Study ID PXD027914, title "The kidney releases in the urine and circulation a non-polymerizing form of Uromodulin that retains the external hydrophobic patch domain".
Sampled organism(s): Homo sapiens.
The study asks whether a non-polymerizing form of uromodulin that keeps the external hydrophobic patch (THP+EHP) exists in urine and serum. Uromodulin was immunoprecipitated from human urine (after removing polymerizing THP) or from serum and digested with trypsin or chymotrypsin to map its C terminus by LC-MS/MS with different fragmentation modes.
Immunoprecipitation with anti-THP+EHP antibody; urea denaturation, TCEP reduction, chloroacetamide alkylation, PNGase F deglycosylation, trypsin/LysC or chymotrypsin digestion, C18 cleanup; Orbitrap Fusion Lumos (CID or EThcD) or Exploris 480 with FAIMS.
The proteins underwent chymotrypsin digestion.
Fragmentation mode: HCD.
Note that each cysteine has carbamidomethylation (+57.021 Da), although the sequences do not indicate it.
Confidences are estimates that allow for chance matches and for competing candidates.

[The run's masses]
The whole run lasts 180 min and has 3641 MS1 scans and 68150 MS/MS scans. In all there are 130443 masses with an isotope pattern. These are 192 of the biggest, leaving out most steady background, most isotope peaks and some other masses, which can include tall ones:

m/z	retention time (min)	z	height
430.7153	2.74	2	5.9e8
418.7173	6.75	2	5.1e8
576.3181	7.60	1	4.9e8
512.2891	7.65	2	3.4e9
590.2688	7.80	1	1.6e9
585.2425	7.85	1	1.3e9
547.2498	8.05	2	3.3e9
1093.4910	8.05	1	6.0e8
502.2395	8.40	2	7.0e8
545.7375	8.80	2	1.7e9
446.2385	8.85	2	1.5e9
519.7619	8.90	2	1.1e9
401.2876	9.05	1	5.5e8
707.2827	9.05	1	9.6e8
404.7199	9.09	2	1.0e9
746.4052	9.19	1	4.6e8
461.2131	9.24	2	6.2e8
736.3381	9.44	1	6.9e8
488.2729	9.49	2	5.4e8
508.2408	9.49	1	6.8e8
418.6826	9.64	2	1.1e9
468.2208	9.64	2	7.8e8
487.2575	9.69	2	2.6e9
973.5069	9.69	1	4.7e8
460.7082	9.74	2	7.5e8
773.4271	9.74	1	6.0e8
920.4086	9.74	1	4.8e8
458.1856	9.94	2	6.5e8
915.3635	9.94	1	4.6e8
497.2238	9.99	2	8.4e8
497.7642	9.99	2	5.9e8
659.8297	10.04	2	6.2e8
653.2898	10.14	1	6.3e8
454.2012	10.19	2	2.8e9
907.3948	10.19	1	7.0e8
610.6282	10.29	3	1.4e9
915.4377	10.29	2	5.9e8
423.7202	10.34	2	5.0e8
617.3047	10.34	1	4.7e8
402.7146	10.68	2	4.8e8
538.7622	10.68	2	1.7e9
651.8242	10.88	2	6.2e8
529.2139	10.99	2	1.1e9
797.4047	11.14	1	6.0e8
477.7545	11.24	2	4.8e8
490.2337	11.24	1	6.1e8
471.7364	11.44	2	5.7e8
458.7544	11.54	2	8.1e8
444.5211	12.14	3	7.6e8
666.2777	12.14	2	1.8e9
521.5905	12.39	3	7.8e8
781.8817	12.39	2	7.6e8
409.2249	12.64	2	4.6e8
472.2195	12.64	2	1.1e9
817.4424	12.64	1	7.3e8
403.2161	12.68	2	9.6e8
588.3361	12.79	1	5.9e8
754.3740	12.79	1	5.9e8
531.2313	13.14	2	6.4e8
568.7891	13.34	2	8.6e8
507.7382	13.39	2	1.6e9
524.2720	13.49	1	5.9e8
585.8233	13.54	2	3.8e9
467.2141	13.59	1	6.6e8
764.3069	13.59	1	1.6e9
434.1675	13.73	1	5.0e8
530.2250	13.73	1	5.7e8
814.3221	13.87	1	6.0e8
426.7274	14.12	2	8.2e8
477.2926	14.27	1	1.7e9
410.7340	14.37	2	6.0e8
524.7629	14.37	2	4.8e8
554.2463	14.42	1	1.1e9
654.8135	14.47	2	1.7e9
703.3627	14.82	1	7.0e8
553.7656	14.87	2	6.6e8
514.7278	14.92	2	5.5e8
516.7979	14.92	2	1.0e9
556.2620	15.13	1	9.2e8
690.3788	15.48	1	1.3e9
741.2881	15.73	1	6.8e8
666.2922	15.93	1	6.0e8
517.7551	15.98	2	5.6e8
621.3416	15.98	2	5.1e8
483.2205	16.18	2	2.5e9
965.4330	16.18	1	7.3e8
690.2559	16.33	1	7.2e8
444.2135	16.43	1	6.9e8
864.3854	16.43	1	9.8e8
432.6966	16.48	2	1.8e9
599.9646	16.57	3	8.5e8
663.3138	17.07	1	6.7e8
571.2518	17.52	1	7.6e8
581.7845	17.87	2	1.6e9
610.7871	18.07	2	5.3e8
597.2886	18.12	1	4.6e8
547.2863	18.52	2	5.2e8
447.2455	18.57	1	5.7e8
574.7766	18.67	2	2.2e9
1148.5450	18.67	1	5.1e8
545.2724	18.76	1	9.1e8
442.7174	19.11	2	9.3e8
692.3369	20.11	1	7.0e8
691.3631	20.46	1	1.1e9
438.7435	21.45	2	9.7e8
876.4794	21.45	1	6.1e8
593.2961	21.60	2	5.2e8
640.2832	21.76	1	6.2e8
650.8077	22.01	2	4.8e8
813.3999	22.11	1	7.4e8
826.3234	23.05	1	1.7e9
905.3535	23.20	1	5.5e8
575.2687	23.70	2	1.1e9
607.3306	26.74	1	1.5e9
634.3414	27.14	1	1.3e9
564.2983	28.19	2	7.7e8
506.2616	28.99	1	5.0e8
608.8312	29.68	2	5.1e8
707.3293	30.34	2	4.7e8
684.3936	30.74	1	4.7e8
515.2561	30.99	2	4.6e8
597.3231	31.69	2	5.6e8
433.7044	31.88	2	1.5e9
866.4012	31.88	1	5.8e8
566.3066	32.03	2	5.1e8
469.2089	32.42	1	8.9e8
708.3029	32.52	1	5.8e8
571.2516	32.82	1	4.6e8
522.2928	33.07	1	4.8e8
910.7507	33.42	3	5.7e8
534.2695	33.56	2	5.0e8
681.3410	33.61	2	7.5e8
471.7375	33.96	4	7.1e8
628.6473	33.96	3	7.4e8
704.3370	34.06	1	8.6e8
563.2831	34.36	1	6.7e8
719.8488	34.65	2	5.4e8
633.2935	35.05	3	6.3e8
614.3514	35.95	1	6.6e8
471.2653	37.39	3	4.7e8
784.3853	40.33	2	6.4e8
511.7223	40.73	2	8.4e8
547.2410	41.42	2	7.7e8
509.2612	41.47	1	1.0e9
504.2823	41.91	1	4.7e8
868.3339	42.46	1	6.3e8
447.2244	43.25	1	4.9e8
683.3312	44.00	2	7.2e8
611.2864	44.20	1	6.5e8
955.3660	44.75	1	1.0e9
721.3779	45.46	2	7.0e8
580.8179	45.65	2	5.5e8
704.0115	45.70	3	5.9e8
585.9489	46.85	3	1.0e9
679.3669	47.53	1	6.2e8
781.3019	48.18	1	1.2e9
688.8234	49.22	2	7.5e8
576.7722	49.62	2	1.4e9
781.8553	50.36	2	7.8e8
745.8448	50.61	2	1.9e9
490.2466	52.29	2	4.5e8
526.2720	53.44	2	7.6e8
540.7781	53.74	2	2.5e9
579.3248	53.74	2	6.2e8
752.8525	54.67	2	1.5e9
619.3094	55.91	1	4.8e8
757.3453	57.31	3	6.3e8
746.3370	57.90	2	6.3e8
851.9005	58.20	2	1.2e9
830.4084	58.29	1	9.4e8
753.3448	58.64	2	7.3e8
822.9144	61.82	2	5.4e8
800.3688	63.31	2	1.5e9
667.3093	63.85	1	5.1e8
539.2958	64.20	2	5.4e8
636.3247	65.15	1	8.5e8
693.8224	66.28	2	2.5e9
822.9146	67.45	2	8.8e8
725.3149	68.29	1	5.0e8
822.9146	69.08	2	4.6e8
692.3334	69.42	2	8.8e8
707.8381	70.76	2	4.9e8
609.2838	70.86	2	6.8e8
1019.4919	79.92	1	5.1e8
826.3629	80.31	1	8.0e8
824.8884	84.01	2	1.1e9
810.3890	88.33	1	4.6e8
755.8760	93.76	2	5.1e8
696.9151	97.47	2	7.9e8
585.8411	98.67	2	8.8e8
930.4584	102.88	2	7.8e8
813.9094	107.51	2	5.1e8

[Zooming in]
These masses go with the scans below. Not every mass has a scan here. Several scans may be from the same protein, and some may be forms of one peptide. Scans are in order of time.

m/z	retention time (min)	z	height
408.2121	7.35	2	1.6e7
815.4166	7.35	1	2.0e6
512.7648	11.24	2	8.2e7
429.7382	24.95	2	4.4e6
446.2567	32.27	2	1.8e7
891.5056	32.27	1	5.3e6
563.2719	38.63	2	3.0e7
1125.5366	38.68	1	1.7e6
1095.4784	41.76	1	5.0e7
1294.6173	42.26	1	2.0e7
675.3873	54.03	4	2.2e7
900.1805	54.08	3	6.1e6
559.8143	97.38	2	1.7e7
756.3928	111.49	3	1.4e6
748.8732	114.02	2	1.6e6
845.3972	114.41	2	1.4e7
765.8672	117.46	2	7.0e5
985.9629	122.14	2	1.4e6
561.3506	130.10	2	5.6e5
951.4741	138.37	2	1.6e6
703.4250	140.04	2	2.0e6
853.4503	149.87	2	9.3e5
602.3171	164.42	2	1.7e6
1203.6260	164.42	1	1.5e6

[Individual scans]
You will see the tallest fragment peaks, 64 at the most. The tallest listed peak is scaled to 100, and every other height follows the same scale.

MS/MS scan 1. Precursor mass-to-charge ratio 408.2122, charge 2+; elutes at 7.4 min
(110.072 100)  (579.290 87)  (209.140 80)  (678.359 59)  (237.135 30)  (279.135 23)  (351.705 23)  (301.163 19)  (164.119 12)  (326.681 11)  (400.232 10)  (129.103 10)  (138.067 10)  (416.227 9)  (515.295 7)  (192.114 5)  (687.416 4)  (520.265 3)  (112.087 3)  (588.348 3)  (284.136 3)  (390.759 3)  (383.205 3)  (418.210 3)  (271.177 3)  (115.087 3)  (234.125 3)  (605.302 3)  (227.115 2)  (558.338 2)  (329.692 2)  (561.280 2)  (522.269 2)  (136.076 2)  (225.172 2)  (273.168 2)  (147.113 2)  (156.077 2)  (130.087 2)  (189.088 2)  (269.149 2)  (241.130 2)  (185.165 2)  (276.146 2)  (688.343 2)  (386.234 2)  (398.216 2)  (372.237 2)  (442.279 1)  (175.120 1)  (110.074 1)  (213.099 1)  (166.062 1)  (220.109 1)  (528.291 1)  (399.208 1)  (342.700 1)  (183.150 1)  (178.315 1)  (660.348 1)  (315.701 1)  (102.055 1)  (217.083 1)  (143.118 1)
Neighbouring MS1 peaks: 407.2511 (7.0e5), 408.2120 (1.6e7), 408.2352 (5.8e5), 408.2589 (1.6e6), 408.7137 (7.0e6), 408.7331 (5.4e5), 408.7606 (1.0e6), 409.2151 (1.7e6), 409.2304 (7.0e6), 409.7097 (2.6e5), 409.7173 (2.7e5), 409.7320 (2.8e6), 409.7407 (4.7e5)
Putative peptide: HVGSRPY 98%
Source protein: von Willebrand factor A domain-containing protein 1 (VWA1, Q6PCB0)
Peaks accounted for:
- 110.072: imm. H
- 112.087: imm. R-NH3
- 136.076: imm. Y
- 209.140: a_2
- 237.135: b_2
- 269.149: b_5++
- 276.146: b_3-H2O
- 279.135: y_2
- 301.163: GSR internal
- 398.216: GSRP internal
- 399.208: precursor-H2O++
- 400.232: VGSR internal
- 418.210: y_3-NH3
- 520.265: b_5-NH3
- 522.269: y_4
- 561.280: y_5-H2O
- 579.290: y_5
- 660.348: y_6-H2O
- 678.359: y_6

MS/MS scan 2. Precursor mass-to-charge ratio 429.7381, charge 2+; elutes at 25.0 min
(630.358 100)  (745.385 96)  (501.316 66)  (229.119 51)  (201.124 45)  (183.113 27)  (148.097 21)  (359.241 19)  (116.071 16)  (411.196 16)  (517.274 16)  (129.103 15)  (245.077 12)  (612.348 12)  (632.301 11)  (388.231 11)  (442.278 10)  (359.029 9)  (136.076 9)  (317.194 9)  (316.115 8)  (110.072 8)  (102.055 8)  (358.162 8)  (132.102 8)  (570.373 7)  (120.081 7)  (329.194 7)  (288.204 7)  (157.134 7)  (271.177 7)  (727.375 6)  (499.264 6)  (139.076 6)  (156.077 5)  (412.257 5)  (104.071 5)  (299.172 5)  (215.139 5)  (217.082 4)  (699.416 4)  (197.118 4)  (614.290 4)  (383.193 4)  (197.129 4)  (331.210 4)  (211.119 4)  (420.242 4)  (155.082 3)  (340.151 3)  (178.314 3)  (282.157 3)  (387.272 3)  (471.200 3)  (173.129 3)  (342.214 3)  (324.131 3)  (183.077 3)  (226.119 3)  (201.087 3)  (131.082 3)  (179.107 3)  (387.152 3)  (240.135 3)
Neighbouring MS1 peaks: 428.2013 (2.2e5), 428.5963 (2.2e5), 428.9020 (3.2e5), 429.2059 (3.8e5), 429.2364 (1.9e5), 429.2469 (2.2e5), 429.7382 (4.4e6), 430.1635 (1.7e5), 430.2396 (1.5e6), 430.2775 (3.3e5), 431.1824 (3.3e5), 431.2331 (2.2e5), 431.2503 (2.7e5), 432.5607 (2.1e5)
Putative peptide: LDEAAARL 99%
Source protein: 6-phosphogluconolactonase (PGLS, O95336)
Peaks accounted for:
- 102.055: imm. E
- 132.102: y_1
- 183.077: EA-H2O internal
- 201.087: EA internal
- 201.124: a_2
- 217.082: DE-CO internal
- 229.119: b_2
- 245.077: DE internal
- 271.177: y_2-NH3
- 288.204: y_2
- 316.115: DEA internal
- 340.151: b_3-H2O
- 342.214: y_3-NH3
- 358.162: b_3
- 359.241: y_3
- 387.152: DEAA internal
- 501.316: y_5
- 612.348: y_6-H2O
- 630.358: y_6
- 727.375: b_7
- 745.385: y_7

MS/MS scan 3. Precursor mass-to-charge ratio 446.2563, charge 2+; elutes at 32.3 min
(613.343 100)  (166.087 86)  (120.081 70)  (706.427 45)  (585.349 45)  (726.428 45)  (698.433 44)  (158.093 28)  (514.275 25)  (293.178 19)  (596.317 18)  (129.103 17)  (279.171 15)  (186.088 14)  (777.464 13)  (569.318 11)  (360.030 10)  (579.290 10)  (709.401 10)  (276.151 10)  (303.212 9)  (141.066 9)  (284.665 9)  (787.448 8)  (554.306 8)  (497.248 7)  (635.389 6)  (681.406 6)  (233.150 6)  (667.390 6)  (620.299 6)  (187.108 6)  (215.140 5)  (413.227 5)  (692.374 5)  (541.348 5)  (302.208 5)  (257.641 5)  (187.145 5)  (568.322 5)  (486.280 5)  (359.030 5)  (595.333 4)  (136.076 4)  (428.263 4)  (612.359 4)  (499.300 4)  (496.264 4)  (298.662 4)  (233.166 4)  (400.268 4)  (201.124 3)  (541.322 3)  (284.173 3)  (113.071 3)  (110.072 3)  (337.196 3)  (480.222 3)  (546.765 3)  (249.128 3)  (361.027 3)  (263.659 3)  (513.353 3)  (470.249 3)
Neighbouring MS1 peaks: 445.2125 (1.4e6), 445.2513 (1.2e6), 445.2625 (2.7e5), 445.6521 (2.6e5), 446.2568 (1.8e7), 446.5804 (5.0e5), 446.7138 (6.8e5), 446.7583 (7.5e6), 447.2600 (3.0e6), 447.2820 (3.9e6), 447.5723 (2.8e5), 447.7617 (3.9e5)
Putative peptide: NAARTVIF 99%
Source protein: 6-phosphogluconolactonase (PGLS, O95336)
Peaks accounted for:
- 120.081: imm. F
- 158.093: a_2
- 166.087: y_1
- 186.088: b_2
- 201.124: TV internal
- 249.128: b_5-NH3++
- 257.641: b_5++
- 279.171: y_2
- 298.662: b_6-NH3++
- 413.227: b_4
- 428.263: ARTV internal
- 486.280: a_5
- 496.264: b_5-H2O
- 497.248: b_5-NH3
- 514.275: b_5
- 585.349: a_6
- 595.333: b_6-H2O
- 596.317: b_6-NH3
- 613.343: b_6
- 635.389: y_5
- 698.433: a_7
- 706.427: y_6
- 709.401: b_7-NH3
- 726.428: b_7
- 777.464: y_7

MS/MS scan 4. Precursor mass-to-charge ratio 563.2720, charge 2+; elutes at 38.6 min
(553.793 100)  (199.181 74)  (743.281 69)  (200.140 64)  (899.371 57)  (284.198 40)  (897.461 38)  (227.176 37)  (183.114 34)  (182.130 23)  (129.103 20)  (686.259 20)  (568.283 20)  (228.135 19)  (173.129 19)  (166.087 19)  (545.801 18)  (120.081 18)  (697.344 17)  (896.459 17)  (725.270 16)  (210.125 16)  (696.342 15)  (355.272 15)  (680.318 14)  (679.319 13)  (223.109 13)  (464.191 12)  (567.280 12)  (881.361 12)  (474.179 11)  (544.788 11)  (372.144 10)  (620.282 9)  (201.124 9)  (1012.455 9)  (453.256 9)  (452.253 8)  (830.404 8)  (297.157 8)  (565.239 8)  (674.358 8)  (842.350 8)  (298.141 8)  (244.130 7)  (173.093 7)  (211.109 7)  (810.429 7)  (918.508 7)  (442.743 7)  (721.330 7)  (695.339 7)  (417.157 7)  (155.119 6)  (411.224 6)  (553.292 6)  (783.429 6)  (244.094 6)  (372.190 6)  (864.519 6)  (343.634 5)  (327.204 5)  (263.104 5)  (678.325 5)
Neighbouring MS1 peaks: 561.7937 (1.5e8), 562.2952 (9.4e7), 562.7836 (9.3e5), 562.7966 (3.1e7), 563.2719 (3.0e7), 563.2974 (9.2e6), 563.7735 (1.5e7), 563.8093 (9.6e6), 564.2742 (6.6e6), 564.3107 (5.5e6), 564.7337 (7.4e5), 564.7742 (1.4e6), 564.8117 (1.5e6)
Putative peptide: ILGVGPDGHTC 99%
Source protein: 6-phosphogluconolactonase (PGLS, O95336)
Peaks accounted for:
- 199.181: a_2
- 227.176: b_2
- 284.198: b_3
- 327.204: LGVG internal
- 343.634: y_6++
- 372.144: y_7++
- 417.157: y_3
- 474.179: y_4
- 686.259: y_6
- 725.270: y_7-H2O
- 743.281: y_7
- 842.350: y_8
- 881.361: y_9-H2O
- 899.371: y_9
- 1012.455: y_10

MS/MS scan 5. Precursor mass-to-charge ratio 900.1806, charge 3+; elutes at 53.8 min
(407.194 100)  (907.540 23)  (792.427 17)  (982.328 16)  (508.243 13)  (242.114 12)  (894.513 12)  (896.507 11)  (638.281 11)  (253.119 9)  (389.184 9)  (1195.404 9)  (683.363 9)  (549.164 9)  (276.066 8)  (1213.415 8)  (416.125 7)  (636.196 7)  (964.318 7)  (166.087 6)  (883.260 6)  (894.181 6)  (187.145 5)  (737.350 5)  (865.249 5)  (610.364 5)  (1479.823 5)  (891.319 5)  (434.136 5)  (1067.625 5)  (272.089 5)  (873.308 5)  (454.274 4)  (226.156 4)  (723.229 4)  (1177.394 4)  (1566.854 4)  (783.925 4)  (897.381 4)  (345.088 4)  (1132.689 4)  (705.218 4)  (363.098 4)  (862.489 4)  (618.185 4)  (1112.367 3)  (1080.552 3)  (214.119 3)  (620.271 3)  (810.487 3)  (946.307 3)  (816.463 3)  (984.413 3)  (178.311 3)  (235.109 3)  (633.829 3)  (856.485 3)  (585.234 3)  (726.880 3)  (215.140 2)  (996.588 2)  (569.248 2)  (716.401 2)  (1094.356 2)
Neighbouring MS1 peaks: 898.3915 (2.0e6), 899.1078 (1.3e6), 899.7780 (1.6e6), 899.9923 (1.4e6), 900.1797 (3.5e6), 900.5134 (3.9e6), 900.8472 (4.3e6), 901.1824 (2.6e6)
Putative peptide: LQEREKIVAPISDSPKPPPQRVTL 90%
Source protein: 6-phosphogluconolactonase (PGLS, O95336)
Peaks accounted for:
- 215.140: y_2-H2O
- 454.274: y_8++
- 610.364: y_11++
- 783.925: b_14++
- 810.487: y_7
- 816.463: y_15++
- 862.489: y_23+++
- 894.181: precursor-H2O+++
- 894.513: precursor-NH3+++
- 896.507: b_16++
- 907.540: y_8
- 996.588: b_8
- 1067.625: b_9
- 1132.689: y_10
- 1479.823: b_13
- 1566.854: b_14

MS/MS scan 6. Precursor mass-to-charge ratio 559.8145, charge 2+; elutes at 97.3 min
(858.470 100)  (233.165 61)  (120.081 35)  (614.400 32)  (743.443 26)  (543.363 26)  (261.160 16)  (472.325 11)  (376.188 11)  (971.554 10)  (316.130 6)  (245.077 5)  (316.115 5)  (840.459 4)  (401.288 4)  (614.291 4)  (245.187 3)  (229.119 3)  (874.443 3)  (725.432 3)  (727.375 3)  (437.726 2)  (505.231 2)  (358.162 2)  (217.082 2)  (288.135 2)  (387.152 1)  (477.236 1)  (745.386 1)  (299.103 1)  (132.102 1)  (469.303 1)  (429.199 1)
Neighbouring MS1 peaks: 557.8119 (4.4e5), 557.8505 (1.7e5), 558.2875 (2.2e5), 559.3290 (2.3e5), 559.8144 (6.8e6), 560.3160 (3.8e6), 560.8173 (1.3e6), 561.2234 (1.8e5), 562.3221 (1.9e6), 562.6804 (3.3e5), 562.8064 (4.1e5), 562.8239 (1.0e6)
Putative peptide: FLDEAAARLL 99%
Source protein: 6-phosphogluconolactonase (PGLS, O95336)
Peaks accounted for:
- 120.081: imm. F
- 132.102: y_1
- 217.082: DE-CO internal
- 229.119: LD internal
- 233.165: a_2
- 245.077: DE internal
- 245.187: y_2
- 261.160: b_2
- 316.115: DEA internal
- 358.162: LDE internal
- 376.188: b_3
- 387.152: DEAA internal
- 401.288: y_3
- 429.199: LDEA internal
- 437.726: b_8++
- 472.325: y_4
- 477.236: a_4
- 505.231: b_4
- 543.363: y_5
- 614.400: y_6
- 725.432: y_7-H2O
- 743.443: y_7
- 840.459: y_8-H2O
- 858.470: y_8
- 874.443: b_8
- 971.554: y_9

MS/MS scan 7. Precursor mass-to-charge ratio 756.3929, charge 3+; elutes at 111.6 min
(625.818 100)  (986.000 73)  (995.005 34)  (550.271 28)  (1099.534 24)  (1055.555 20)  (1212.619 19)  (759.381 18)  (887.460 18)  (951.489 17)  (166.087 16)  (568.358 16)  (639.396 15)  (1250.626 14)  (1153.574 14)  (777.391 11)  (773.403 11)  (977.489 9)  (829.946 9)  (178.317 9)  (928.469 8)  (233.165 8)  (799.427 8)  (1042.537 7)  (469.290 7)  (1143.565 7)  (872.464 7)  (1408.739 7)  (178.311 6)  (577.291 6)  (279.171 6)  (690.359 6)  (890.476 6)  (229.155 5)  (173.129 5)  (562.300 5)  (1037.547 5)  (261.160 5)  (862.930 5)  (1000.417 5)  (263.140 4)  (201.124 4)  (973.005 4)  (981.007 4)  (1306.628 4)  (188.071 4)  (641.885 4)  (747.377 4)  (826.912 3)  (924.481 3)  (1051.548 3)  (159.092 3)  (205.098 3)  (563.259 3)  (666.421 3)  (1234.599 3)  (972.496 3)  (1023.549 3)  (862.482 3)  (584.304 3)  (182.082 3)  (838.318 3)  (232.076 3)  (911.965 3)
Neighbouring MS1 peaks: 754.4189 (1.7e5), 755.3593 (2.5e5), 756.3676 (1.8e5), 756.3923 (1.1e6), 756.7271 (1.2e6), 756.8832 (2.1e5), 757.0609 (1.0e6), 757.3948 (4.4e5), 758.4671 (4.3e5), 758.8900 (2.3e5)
Putative peptide: RNVVVACENGLPVHLDQSIF 99%
Source protein: Angiogenin (ANG, P03950)
Peaks accounted for:
- 166.087: y_1
- 173.129: SI-CO internal
- 201.124: SI internal
- 232.076: AC internal
- 261.160: y_2-H2O
- 279.171: y_2
- 469.290: b_4
- 550.271: b_10++
- 562.300: PVHLD internal
- 568.358: b_5
- 639.396: b_6
- 690.359: PVHLDQ internal
- 773.403: b_14++
- 799.427: b_7
- 829.946: b_15++
- 887.460: b_16++
- 928.469: b_8
- 951.489: b_17++
- 986.000: b_18-H2O++
- 995.005: b_18++
- 1037.547: y_9-H2O
- 1042.537: b_19-H2O++
- 1051.548: b_19++
- 1055.555: y_9
- 1099.534: b_10
- 1212.619: b_11
- 1408.739: b_13

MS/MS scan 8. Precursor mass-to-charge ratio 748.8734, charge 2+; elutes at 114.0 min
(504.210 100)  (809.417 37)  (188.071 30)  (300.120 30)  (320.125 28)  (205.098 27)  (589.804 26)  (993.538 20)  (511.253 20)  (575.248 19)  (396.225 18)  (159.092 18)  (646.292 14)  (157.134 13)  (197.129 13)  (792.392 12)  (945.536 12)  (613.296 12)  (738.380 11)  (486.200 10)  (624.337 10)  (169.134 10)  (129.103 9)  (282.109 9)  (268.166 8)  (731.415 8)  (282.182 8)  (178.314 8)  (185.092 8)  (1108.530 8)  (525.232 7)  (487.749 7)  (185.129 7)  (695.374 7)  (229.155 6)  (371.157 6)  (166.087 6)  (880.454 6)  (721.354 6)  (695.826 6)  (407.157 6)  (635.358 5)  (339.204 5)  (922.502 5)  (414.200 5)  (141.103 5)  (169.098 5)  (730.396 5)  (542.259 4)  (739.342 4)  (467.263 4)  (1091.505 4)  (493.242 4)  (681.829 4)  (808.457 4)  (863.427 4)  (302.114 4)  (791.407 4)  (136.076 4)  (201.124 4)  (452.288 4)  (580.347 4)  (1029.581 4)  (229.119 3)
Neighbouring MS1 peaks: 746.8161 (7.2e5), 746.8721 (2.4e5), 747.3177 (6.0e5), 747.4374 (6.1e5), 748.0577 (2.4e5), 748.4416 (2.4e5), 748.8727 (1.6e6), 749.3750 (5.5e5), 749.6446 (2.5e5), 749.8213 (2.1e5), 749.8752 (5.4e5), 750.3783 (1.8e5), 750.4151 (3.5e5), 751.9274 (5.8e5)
Putative peptide: AIPVAQDLNAPSDW 99%
Source protein: Osteopontin (SPP1, P10451)
Peaks accounted for:
- 157.134: a_2
- 159.092: imm. W
- 185.129: b_2
- 205.098: y_1
- 268.166: PVA internal
- 282.109: PSD-H2O internal
- 282.182: b_3
- 300.120: PSD internal
- 302.114: y_2-H2O
- 320.125: y_2
- 371.157: APSD internal
- 396.225: PVAQ internal
- 407.157: y_3
- 414.200: VAQD internal
- 452.288: b_5
- 486.200: y_4-H2O
- 504.210: y_4
- 511.253: PVAQD internal
- 575.248: y_5
- 580.347: b_6
- 624.337: PVAQDL internal
- 695.374: b_7
- 808.457: b_8
- 922.502: b_9
- 993.538: b_10

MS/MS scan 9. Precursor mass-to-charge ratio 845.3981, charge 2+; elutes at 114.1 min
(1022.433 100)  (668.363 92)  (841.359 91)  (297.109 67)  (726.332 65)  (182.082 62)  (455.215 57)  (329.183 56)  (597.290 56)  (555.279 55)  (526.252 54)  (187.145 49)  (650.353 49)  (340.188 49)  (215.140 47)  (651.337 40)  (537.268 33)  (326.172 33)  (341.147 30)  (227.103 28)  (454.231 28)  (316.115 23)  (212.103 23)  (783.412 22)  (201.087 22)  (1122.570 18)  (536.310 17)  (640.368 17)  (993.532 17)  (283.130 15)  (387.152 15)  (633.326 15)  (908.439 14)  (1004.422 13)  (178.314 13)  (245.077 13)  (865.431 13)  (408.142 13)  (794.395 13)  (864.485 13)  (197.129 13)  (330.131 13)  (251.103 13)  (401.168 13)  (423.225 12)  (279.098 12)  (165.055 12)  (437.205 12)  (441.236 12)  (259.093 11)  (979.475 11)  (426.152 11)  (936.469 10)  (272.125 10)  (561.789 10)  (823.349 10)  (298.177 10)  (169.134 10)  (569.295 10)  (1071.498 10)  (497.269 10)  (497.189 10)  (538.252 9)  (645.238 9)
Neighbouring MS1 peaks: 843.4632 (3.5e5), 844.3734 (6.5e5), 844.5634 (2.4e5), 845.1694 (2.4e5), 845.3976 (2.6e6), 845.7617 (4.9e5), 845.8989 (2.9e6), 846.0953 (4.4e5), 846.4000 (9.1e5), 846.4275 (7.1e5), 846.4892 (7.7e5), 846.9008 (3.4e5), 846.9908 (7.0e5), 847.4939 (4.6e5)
Putative peptide: TINPELPVEEAAEDY 99%
Source protein: 6-phosphogluconolactonase (PGLS, O95336)
Peaks accounted for:
- 182.082: y_1
- 187.145: a_2
- 197.129: b_2-H2O
- 201.087: EA internal
- 212.103: NP internal
- 215.140: b_2
- 227.103: PE internal
- 245.077: ED internal
- 259.093: EE internal
- 272.125: EAA internal
- 279.098: y_2-H2O
- 297.109: y_2
- 316.115: AED internal
- 326.172: PVE internal
- 329.183: b_3
- 330.131: EEA internal
- 340.188: PEL internal
- 341.147: NPE internal
- 387.152: AAED internal
- 401.168: EEAA internal
- 408.142: y_3-H2O
- 426.152: y_3
- 454.231: INPE internal
- 455.215: PVEE internal
- 497.189: y_4
- 526.252: PVEEA internal
- 536.310: PELPV internal
- 537.268: b_5-H2O
- 538.252: b_5-NH3
- 555.279: b_5
- 597.290: PVEEAA internal
- 640.368: a_6
- 650.353: b_6-H2O
- 651.337: b_6-NH3
- 668.363: b_6
- 864.485: b_8
- 993.532: b_9
- 1004.422: y_9-H2O
- 1022.433: y_9
- 1122.570: b_10

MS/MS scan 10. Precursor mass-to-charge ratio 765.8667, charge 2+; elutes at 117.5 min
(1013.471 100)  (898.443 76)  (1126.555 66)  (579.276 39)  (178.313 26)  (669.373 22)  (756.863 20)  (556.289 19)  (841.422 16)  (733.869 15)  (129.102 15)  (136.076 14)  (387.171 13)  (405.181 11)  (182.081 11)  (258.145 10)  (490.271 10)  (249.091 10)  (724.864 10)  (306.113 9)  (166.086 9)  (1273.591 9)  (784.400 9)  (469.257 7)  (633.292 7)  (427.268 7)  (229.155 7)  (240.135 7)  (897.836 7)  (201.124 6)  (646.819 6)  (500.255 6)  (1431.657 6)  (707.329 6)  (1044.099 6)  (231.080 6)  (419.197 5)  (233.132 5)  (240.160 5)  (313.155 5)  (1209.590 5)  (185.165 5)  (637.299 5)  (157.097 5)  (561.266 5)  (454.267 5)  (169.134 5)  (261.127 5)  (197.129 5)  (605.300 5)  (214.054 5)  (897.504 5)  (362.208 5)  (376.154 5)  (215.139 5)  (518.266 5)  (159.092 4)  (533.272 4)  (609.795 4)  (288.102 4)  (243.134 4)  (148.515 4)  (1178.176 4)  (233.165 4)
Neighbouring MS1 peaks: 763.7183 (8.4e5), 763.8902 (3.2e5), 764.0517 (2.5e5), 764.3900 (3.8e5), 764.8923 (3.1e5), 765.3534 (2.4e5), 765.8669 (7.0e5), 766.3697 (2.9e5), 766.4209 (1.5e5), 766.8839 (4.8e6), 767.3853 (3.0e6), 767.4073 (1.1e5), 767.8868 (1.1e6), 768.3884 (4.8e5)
Putative peptide: unidentified

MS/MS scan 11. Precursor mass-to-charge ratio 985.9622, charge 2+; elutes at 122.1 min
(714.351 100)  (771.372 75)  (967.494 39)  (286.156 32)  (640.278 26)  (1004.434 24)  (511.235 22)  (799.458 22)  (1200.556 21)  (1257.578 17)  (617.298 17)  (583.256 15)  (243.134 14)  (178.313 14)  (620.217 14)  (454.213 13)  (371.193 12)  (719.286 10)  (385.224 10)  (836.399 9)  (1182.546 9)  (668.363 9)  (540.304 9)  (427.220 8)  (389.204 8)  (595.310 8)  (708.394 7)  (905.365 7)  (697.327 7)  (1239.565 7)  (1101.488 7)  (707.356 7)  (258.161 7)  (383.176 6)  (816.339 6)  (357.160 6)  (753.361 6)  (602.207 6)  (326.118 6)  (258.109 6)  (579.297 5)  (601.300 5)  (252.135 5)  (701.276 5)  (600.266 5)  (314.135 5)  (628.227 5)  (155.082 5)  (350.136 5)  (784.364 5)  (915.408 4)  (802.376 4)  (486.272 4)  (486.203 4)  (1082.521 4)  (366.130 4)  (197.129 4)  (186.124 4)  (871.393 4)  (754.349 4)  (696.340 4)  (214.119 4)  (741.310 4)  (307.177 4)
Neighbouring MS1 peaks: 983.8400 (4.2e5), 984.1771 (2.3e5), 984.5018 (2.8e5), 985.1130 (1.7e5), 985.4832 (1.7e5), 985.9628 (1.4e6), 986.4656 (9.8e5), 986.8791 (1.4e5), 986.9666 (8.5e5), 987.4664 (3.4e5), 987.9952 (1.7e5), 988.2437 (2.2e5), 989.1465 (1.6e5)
Putative peptide: VWVTDGGSSDPVGPPMQEL 99%
Source protein: von Willebrand factor A domain-containing protein 1 (VWA1, Q6PCB0)
Peaks accounted for:
- 155.082: GP internal
- 197.129: PV internal
- 243.134: y_2-H2O
- 252.135: GPP internal
- 258.109: QE internal
- 258.161: a_2
- 286.156: b_2
- 357.160: PMQ internal
- 371.193: y_3-H2O
- 383.176: GPPM internal
- 385.224: b_3
- 389.204: y_3
- 454.213: PPMQ internal
- 486.203: PMQE internal
- 486.272: b_4
- 579.297: PVGPPM internal
- 583.256: PPMQE internal
- 600.266: y_5-NH3
- 601.300: b_5
- 617.298: y_5
- 696.340: y_6-H2O
- 697.327: b_7-H2O
- 714.351: y_6
- 753.361: y_7-H2O
- 754.349: y_7-NH3
- 771.372: y_7
- 784.364: b_8-H2O
- 802.376: b_8
- 871.393: b_9-H2O
- 967.494: y_9
- 1004.434: b_10
- 1082.521: y_10
- 1101.488: b_11
- 1182.546: b_12-H2O
- 1200.556: b_12
- 1239.565: b_13-H2O
- 1257.578: b_13

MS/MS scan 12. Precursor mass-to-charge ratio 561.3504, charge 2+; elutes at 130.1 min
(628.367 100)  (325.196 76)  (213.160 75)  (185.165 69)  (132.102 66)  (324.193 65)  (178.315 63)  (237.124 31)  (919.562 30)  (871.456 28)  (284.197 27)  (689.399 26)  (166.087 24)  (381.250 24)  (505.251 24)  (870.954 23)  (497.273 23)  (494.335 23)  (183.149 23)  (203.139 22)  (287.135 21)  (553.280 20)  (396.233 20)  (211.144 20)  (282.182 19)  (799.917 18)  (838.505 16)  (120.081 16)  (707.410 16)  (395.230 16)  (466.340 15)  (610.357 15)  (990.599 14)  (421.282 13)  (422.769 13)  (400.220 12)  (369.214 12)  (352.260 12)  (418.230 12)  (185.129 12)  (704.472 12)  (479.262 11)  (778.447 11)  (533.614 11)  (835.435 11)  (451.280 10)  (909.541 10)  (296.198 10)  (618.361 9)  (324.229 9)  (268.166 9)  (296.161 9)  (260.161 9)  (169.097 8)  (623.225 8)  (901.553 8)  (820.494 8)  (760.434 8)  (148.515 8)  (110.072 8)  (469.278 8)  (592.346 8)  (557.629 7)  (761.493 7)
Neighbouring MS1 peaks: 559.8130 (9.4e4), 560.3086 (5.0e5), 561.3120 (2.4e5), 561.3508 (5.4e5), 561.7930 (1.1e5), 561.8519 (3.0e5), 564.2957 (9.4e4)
Putative peptide: LVAPLPLGTGAL 99%
Source protein: von Willebrand factor A domain-containing protein 1 (VWA1, Q6PCB0)
Peaks accounted for:
- 132.102: y_1
- 169.097: AP internal
- 183.149: PL-CO internal
- 185.129: y_2-H2O
- 185.165: a_2
- 203.139: y_2
- 211.144: PL internal
- 213.160: b_2
- 260.161: y_3
- 268.166: VAP internal
- 282.182: APL internal
- 284.197: b_3
- 287.135: GTGA internal
- 324.229: LPL internal
- 369.214: PLGT internal
- 381.250: b_4
- 400.220: y_5-H2O
- 418.230: y_5
- 421.282: PLPL internal
- 466.340: a_5
- 494.335: b_5
- 497.273: PLGTGA internal
- 610.357: y_7-H2O
- 628.367: y_7
- 704.472: b_7
- 761.493: b_8
- 820.494: y_9-H2O
- 838.505: y_9
- 901.553: b_10-H2O
- 909.541: y_10
- 919.562: b_10
- 990.599: b_11

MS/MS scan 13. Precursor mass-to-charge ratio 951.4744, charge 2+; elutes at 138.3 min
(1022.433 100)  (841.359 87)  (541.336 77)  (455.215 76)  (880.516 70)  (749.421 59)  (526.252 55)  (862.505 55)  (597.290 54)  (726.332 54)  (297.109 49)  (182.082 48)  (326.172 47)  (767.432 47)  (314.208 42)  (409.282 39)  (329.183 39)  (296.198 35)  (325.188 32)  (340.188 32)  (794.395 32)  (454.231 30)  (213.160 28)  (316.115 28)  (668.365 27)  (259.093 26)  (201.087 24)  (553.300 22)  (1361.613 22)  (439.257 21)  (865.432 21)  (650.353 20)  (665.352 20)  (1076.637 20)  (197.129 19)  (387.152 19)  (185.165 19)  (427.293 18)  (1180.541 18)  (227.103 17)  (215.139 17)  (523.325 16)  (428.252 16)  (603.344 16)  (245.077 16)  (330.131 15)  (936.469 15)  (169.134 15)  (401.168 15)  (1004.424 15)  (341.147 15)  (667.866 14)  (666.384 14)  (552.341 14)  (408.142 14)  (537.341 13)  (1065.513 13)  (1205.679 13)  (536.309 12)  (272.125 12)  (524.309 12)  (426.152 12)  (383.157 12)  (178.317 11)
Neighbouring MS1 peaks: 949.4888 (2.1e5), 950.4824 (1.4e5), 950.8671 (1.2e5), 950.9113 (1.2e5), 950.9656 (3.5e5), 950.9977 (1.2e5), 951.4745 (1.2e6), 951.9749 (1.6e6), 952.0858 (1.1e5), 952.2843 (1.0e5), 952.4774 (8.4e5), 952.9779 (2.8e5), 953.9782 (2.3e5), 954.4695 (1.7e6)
Against scan 9, the neutral mass is about 212.15 Da heavier. The peaks in common include scan 9's y_1, y_2, y_3 and y_9. Shifted by that mass: scan 9's b_2 to 427.293 (b_4 here), b_3 to 541.336 (b_5 here), b_5 to 767.432 (b_7 here), b_6 to 880.516 (b_8 here), b_8 to 1076.637 (b_10 here).
Putative peptide: VITINPELPVEEAAEDY 99%
Source protein: 6-phosphogluconolactonase (PGLS, O95336)
Peaks accounted for:
- 169.134: PV-CO internal
- 182.082: y_1
- 185.165: a_2
- 197.129: PV internal
- 201.087: EA internal
- 213.160: b_2
- 215.139: IT internal
- 227.103: PE internal
- 245.077: ED internal
- 259.093: EE internal
- 272.125: EAA internal
- 296.198: b_3-H2O
- 297.109: y_2
- 314.208: b_3
- 316.115: AED internal
- 325.188: INP internal
- 326.172: PVE internal
- 329.183: TIN internal
- 330.131: EEA internal
- 340.188: PEL internal
- 341.147: NPE internal
- 387.152: AAED internal
- 401.168: EEAA internal
- 408.142: y_3-H2O
- 409.282: b_4-H2O
- 426.152: y_3
- 427.293: b_4
- 439.257: ELPV internal
- 454.231: INPE internal
- 455.215: PVEE internal
- 523.325: b_5-H2O
- 524.309: b_5-NH3
- 526.252: PVEEA internal
- 536.309: PELPV internal
- 541.336: b_5
- 597.290: PVEEAA internal
- 665.352: PELPVE internal
- 749.421: b_7-H2O
- 767.432: b_7
- 862.505: b_8-H2O
- 880.516: b_8
- 1004.424: y_9-H2O
- 1022.433: y_9
- 1076.637: b_10
- 1205.679: b_11
- 1361.613: y_12

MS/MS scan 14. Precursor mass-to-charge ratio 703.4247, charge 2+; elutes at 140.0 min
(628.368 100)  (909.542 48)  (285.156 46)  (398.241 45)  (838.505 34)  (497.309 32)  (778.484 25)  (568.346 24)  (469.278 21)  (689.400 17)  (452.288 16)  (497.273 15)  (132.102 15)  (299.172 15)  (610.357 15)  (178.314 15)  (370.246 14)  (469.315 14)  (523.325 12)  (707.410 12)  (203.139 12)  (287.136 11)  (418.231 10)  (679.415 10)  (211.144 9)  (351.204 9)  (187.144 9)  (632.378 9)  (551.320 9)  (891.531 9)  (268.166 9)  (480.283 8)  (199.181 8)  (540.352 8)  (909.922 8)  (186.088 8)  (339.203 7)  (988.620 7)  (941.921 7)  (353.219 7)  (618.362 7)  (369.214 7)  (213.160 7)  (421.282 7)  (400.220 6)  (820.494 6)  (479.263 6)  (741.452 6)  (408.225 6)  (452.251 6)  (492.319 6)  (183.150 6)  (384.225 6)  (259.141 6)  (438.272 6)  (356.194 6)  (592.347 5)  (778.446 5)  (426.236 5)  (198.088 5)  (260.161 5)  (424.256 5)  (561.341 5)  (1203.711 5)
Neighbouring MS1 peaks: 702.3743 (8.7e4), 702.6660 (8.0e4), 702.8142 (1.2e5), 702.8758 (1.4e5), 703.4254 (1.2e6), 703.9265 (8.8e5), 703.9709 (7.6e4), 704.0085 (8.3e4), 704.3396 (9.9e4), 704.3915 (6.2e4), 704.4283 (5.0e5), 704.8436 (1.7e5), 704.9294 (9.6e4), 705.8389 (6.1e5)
Against scan 12, the neutral mass is about 284.15 Da heavier. Shared peaks include that scan's y_1, y_2, y_3, y_5, y_7, y_9 and y_10. Shifted by that mass: scan 12's b_2 to 497.309 (b_5 here), b_3 to 568.346 (b_6 here), b_5 to 778.484 (b_8 here), b_7 to 988.620 (b_10 here), b_10 to 1203.711 (b_13 here).
Putative peptide: VGQLVAPLPLGTGAL 99%
Source protein: von Willebrand factor A domain-containing protein 1 (VWA1, Q6PCB0)
Peaks accounted for:
- 132.102: y_1
- 183.150: PL-CO internal
- 186.088: GQ internal
- 203.139: y_2
- 211.144: PL internal
- 213.160: LV internal
- 260.161: y_3
- 268.166: VAP internal
- 285.156: b_3
- 287.136: GTGA internal
- 299.172: GQL internal
- 369.214: PLGT internal
- 370.246: a_4
- 398.241: b_4
- 400.220: y_5-H2O
- 418.231: y_5
- 421.282: PLPL internal
- 426.236: PLGTG internal
- 469.315: a_5
- 480.283: b_5-NH3
- 497.273: PLGTGA internal
- 497.309: b_5
- 540.352: a_6
- 551.320: b_6-NH3
- 568.346: b_6
- 610.357: y_7-H2O
- 628.368: y_7
- 741.452: y_8
- 778.484: b_8
- 820.494: y_9-H2O
- 838.505: y_9
- 891.531: y_10-H2O
- 909.542: y_10
- 988.620: b_10
- 1203.711: b_13

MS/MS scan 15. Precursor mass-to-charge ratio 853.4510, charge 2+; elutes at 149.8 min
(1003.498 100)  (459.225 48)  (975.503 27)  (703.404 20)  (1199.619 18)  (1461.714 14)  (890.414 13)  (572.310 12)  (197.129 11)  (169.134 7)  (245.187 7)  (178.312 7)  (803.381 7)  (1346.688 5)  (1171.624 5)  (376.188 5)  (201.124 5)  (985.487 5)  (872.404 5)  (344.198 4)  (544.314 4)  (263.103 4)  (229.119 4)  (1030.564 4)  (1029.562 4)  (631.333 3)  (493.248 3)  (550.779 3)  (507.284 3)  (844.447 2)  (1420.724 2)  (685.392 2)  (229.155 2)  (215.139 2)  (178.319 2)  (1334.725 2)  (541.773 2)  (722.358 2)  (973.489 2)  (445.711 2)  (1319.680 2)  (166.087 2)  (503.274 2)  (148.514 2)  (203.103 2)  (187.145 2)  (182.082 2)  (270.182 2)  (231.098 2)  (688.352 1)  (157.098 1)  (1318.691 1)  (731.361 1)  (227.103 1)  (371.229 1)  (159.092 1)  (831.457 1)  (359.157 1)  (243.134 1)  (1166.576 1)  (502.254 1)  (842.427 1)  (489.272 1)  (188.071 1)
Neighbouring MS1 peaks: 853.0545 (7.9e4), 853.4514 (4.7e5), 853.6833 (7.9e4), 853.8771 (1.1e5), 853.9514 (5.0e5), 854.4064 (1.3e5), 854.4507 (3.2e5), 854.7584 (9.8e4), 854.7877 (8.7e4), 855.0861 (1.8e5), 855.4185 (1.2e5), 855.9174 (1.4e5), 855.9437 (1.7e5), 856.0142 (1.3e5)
Putative peptide: RQAFQGDSIPVFDLL 99%
Source protein: 6-phosphogluconolactonase (PGLS, O95336)
Peaks accounted for:
- 169.134: PV-CO internal
- 197.129: PV internal
- 201.124: SI internal
- 229.119: DL internal
- 245.187: y_2
- 263.103: FD internal
- 344.198: PVF internal
- 376.188: FDL internal
- 445.711: b_8++
- 459.225: PVFD internal
- 489.272: y_4-H2O
- 493.248: b_9-H2O++
- 502.254: b_9++
- 503.274: b_4
- 507.284: y_4
- 541.773: b_10-H2O++
- 550.779: b_10++
- 572.310: PVFDL internal
- 631.333: b_5
- 685.392: y_6-H2O
- 688.352: b_6
- 703.404: y_6
- 722.358: b_13-H2O++
- 731.361: b_13++
- 803.381: b_7
- 844.447: precursor-H2O++
- 872.404: b_8-H2O
- 890.414: b_8
- 975.503: a_9
- 985.487: b_9-H2O
- 1003.498: b_9
- 1171.624: a_11
- 1199.619: b_11
- 1318.691: a_12
- 1346.688: b_12
- 1461.714: b_13

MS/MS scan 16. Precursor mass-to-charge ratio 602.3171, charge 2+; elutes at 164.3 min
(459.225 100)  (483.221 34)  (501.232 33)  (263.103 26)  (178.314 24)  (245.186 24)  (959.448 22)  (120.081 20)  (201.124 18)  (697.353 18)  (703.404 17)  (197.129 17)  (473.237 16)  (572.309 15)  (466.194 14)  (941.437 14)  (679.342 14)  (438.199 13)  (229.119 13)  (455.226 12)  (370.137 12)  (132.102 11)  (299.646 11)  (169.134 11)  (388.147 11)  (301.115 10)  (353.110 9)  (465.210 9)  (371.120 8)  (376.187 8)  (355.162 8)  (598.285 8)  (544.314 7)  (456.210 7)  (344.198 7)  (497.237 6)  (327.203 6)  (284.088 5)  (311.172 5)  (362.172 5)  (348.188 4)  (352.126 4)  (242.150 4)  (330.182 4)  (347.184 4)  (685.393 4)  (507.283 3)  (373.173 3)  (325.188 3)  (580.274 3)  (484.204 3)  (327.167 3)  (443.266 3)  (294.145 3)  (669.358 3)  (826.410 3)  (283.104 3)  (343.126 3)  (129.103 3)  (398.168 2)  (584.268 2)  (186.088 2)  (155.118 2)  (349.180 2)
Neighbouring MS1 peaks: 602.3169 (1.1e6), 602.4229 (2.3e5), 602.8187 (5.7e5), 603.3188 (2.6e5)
Relative to scan 15, the neutral mass is about 502.27 Da lighter. Recurring here: that scan's y_2, y_4 and y_6. Moved by the same mass: scan 15's b_6 to 186.088 (b_2 here), b_7 to 301.115 (b_3 here), b_8 to 388.147 (b_4 here), b_9 to 501.232 (b_5 here), b_11 to 697.353 (b_7 here).
Putative peptide: QGDSIPVFDLL 99%
Source protein: 6-phosphogluconolactonase (PGLS, O95336)
Peaks accounted for:
- 120.081: imm. F
- 132.102: y_1
- 169.134: PV-CO internal
- 186.088: b_2
- 197.129: PV internal
- 201.124: SI internal
- 229.119: DL internal
- 245.186: y_2
- 263.103: FD internal
- 283.104: b_3-H2O
- 284.088: b_3-NH3
- 301.115: b_3
- 344.198: PVF internal
- 362.172: VFD internal
- 370.137: b_4-H2O
- 371.120: b_4-NH3
- 373.173: GDSI internal
- 376.187: FDL internal
- 388.147: b_4
- 459.225: PVFD internal
- 473.237: a_5
- 483.221: b_5-H2O
- 484.204: b_5-NH3
- 501.232: b_5
- 507.283: y_4
- 572.309: PVFDL internal
- 580.274: b_6-H2O
- 598.285: b_6
- 669.358: a_7
- 679.342: b_7-H2O
- 685.393: y_6-H2O
- 697.353: b_7
- 703.404: y_6
- 826.410: b_8-H2O
- 941.437: b_9-H2O
- 959.448: b_9

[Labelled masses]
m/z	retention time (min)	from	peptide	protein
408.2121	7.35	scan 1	HVGSRPY	VWA1
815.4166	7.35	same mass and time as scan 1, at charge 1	HVGSRPY	VWA1
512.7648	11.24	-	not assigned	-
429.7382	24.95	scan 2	LDEAAARL	PGLS
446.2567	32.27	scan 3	NAARTVIF	PGLS
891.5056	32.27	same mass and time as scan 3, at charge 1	NAARTVIF	PGLS
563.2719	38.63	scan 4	ILGVGPDGHTC	PGLS
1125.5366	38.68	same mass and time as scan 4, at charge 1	ILGVGPDGHTC	PGLS
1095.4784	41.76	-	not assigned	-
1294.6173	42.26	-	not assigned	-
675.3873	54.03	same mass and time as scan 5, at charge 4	LQEREKIVAPISDSPKPPPQRVTL	PGLS
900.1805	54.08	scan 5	LQEREKIVAPISDSPKPPPQRVTL	PGLS
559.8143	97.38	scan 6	FLDEAAARLL	PGLS
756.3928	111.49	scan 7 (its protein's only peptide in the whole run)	RNVVVACENGLPVHLDQSIF	ANG (rests on one peptide)
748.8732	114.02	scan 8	AIPVAQDLNAPSDW	SPP1
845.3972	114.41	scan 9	TINPELPVEEAAEDY	PGLS
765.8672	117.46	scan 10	not assigned	-
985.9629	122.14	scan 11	VWVTDGGSSDPVGPPMQEL	VWA1
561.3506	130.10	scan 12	LVAPLPLGTGAL	VWA1
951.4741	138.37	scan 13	VITINPELPVEEAAEDY	PGLS
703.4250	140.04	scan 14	VGQLVAPLPLGTGAL	VWA1
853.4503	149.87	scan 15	RQAFQGDSIPVFDLL	PGLS
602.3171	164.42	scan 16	QGDSIPVFDLL	PGLS
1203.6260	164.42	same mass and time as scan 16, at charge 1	QGDSIPVFDLL	PGLS

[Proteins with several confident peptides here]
- Scans 1, 11, 12 and 14: 4 peptides of von Willebrand factor A domain-containing protein 1 (VWA1, Q6PCB0). These scans cover residues 57-71, 77-83 and 140-158 of its 445 residues.
- Scans 2, 3, 4, 5, 6, 9, 13, 15 and 16: 9 peptides of 6-phosphogluconolactonase (PGLS, O95336). These scans cover residues 110-126, 131-156, 165-188, 194-201 and 239-248 of its 258 residues.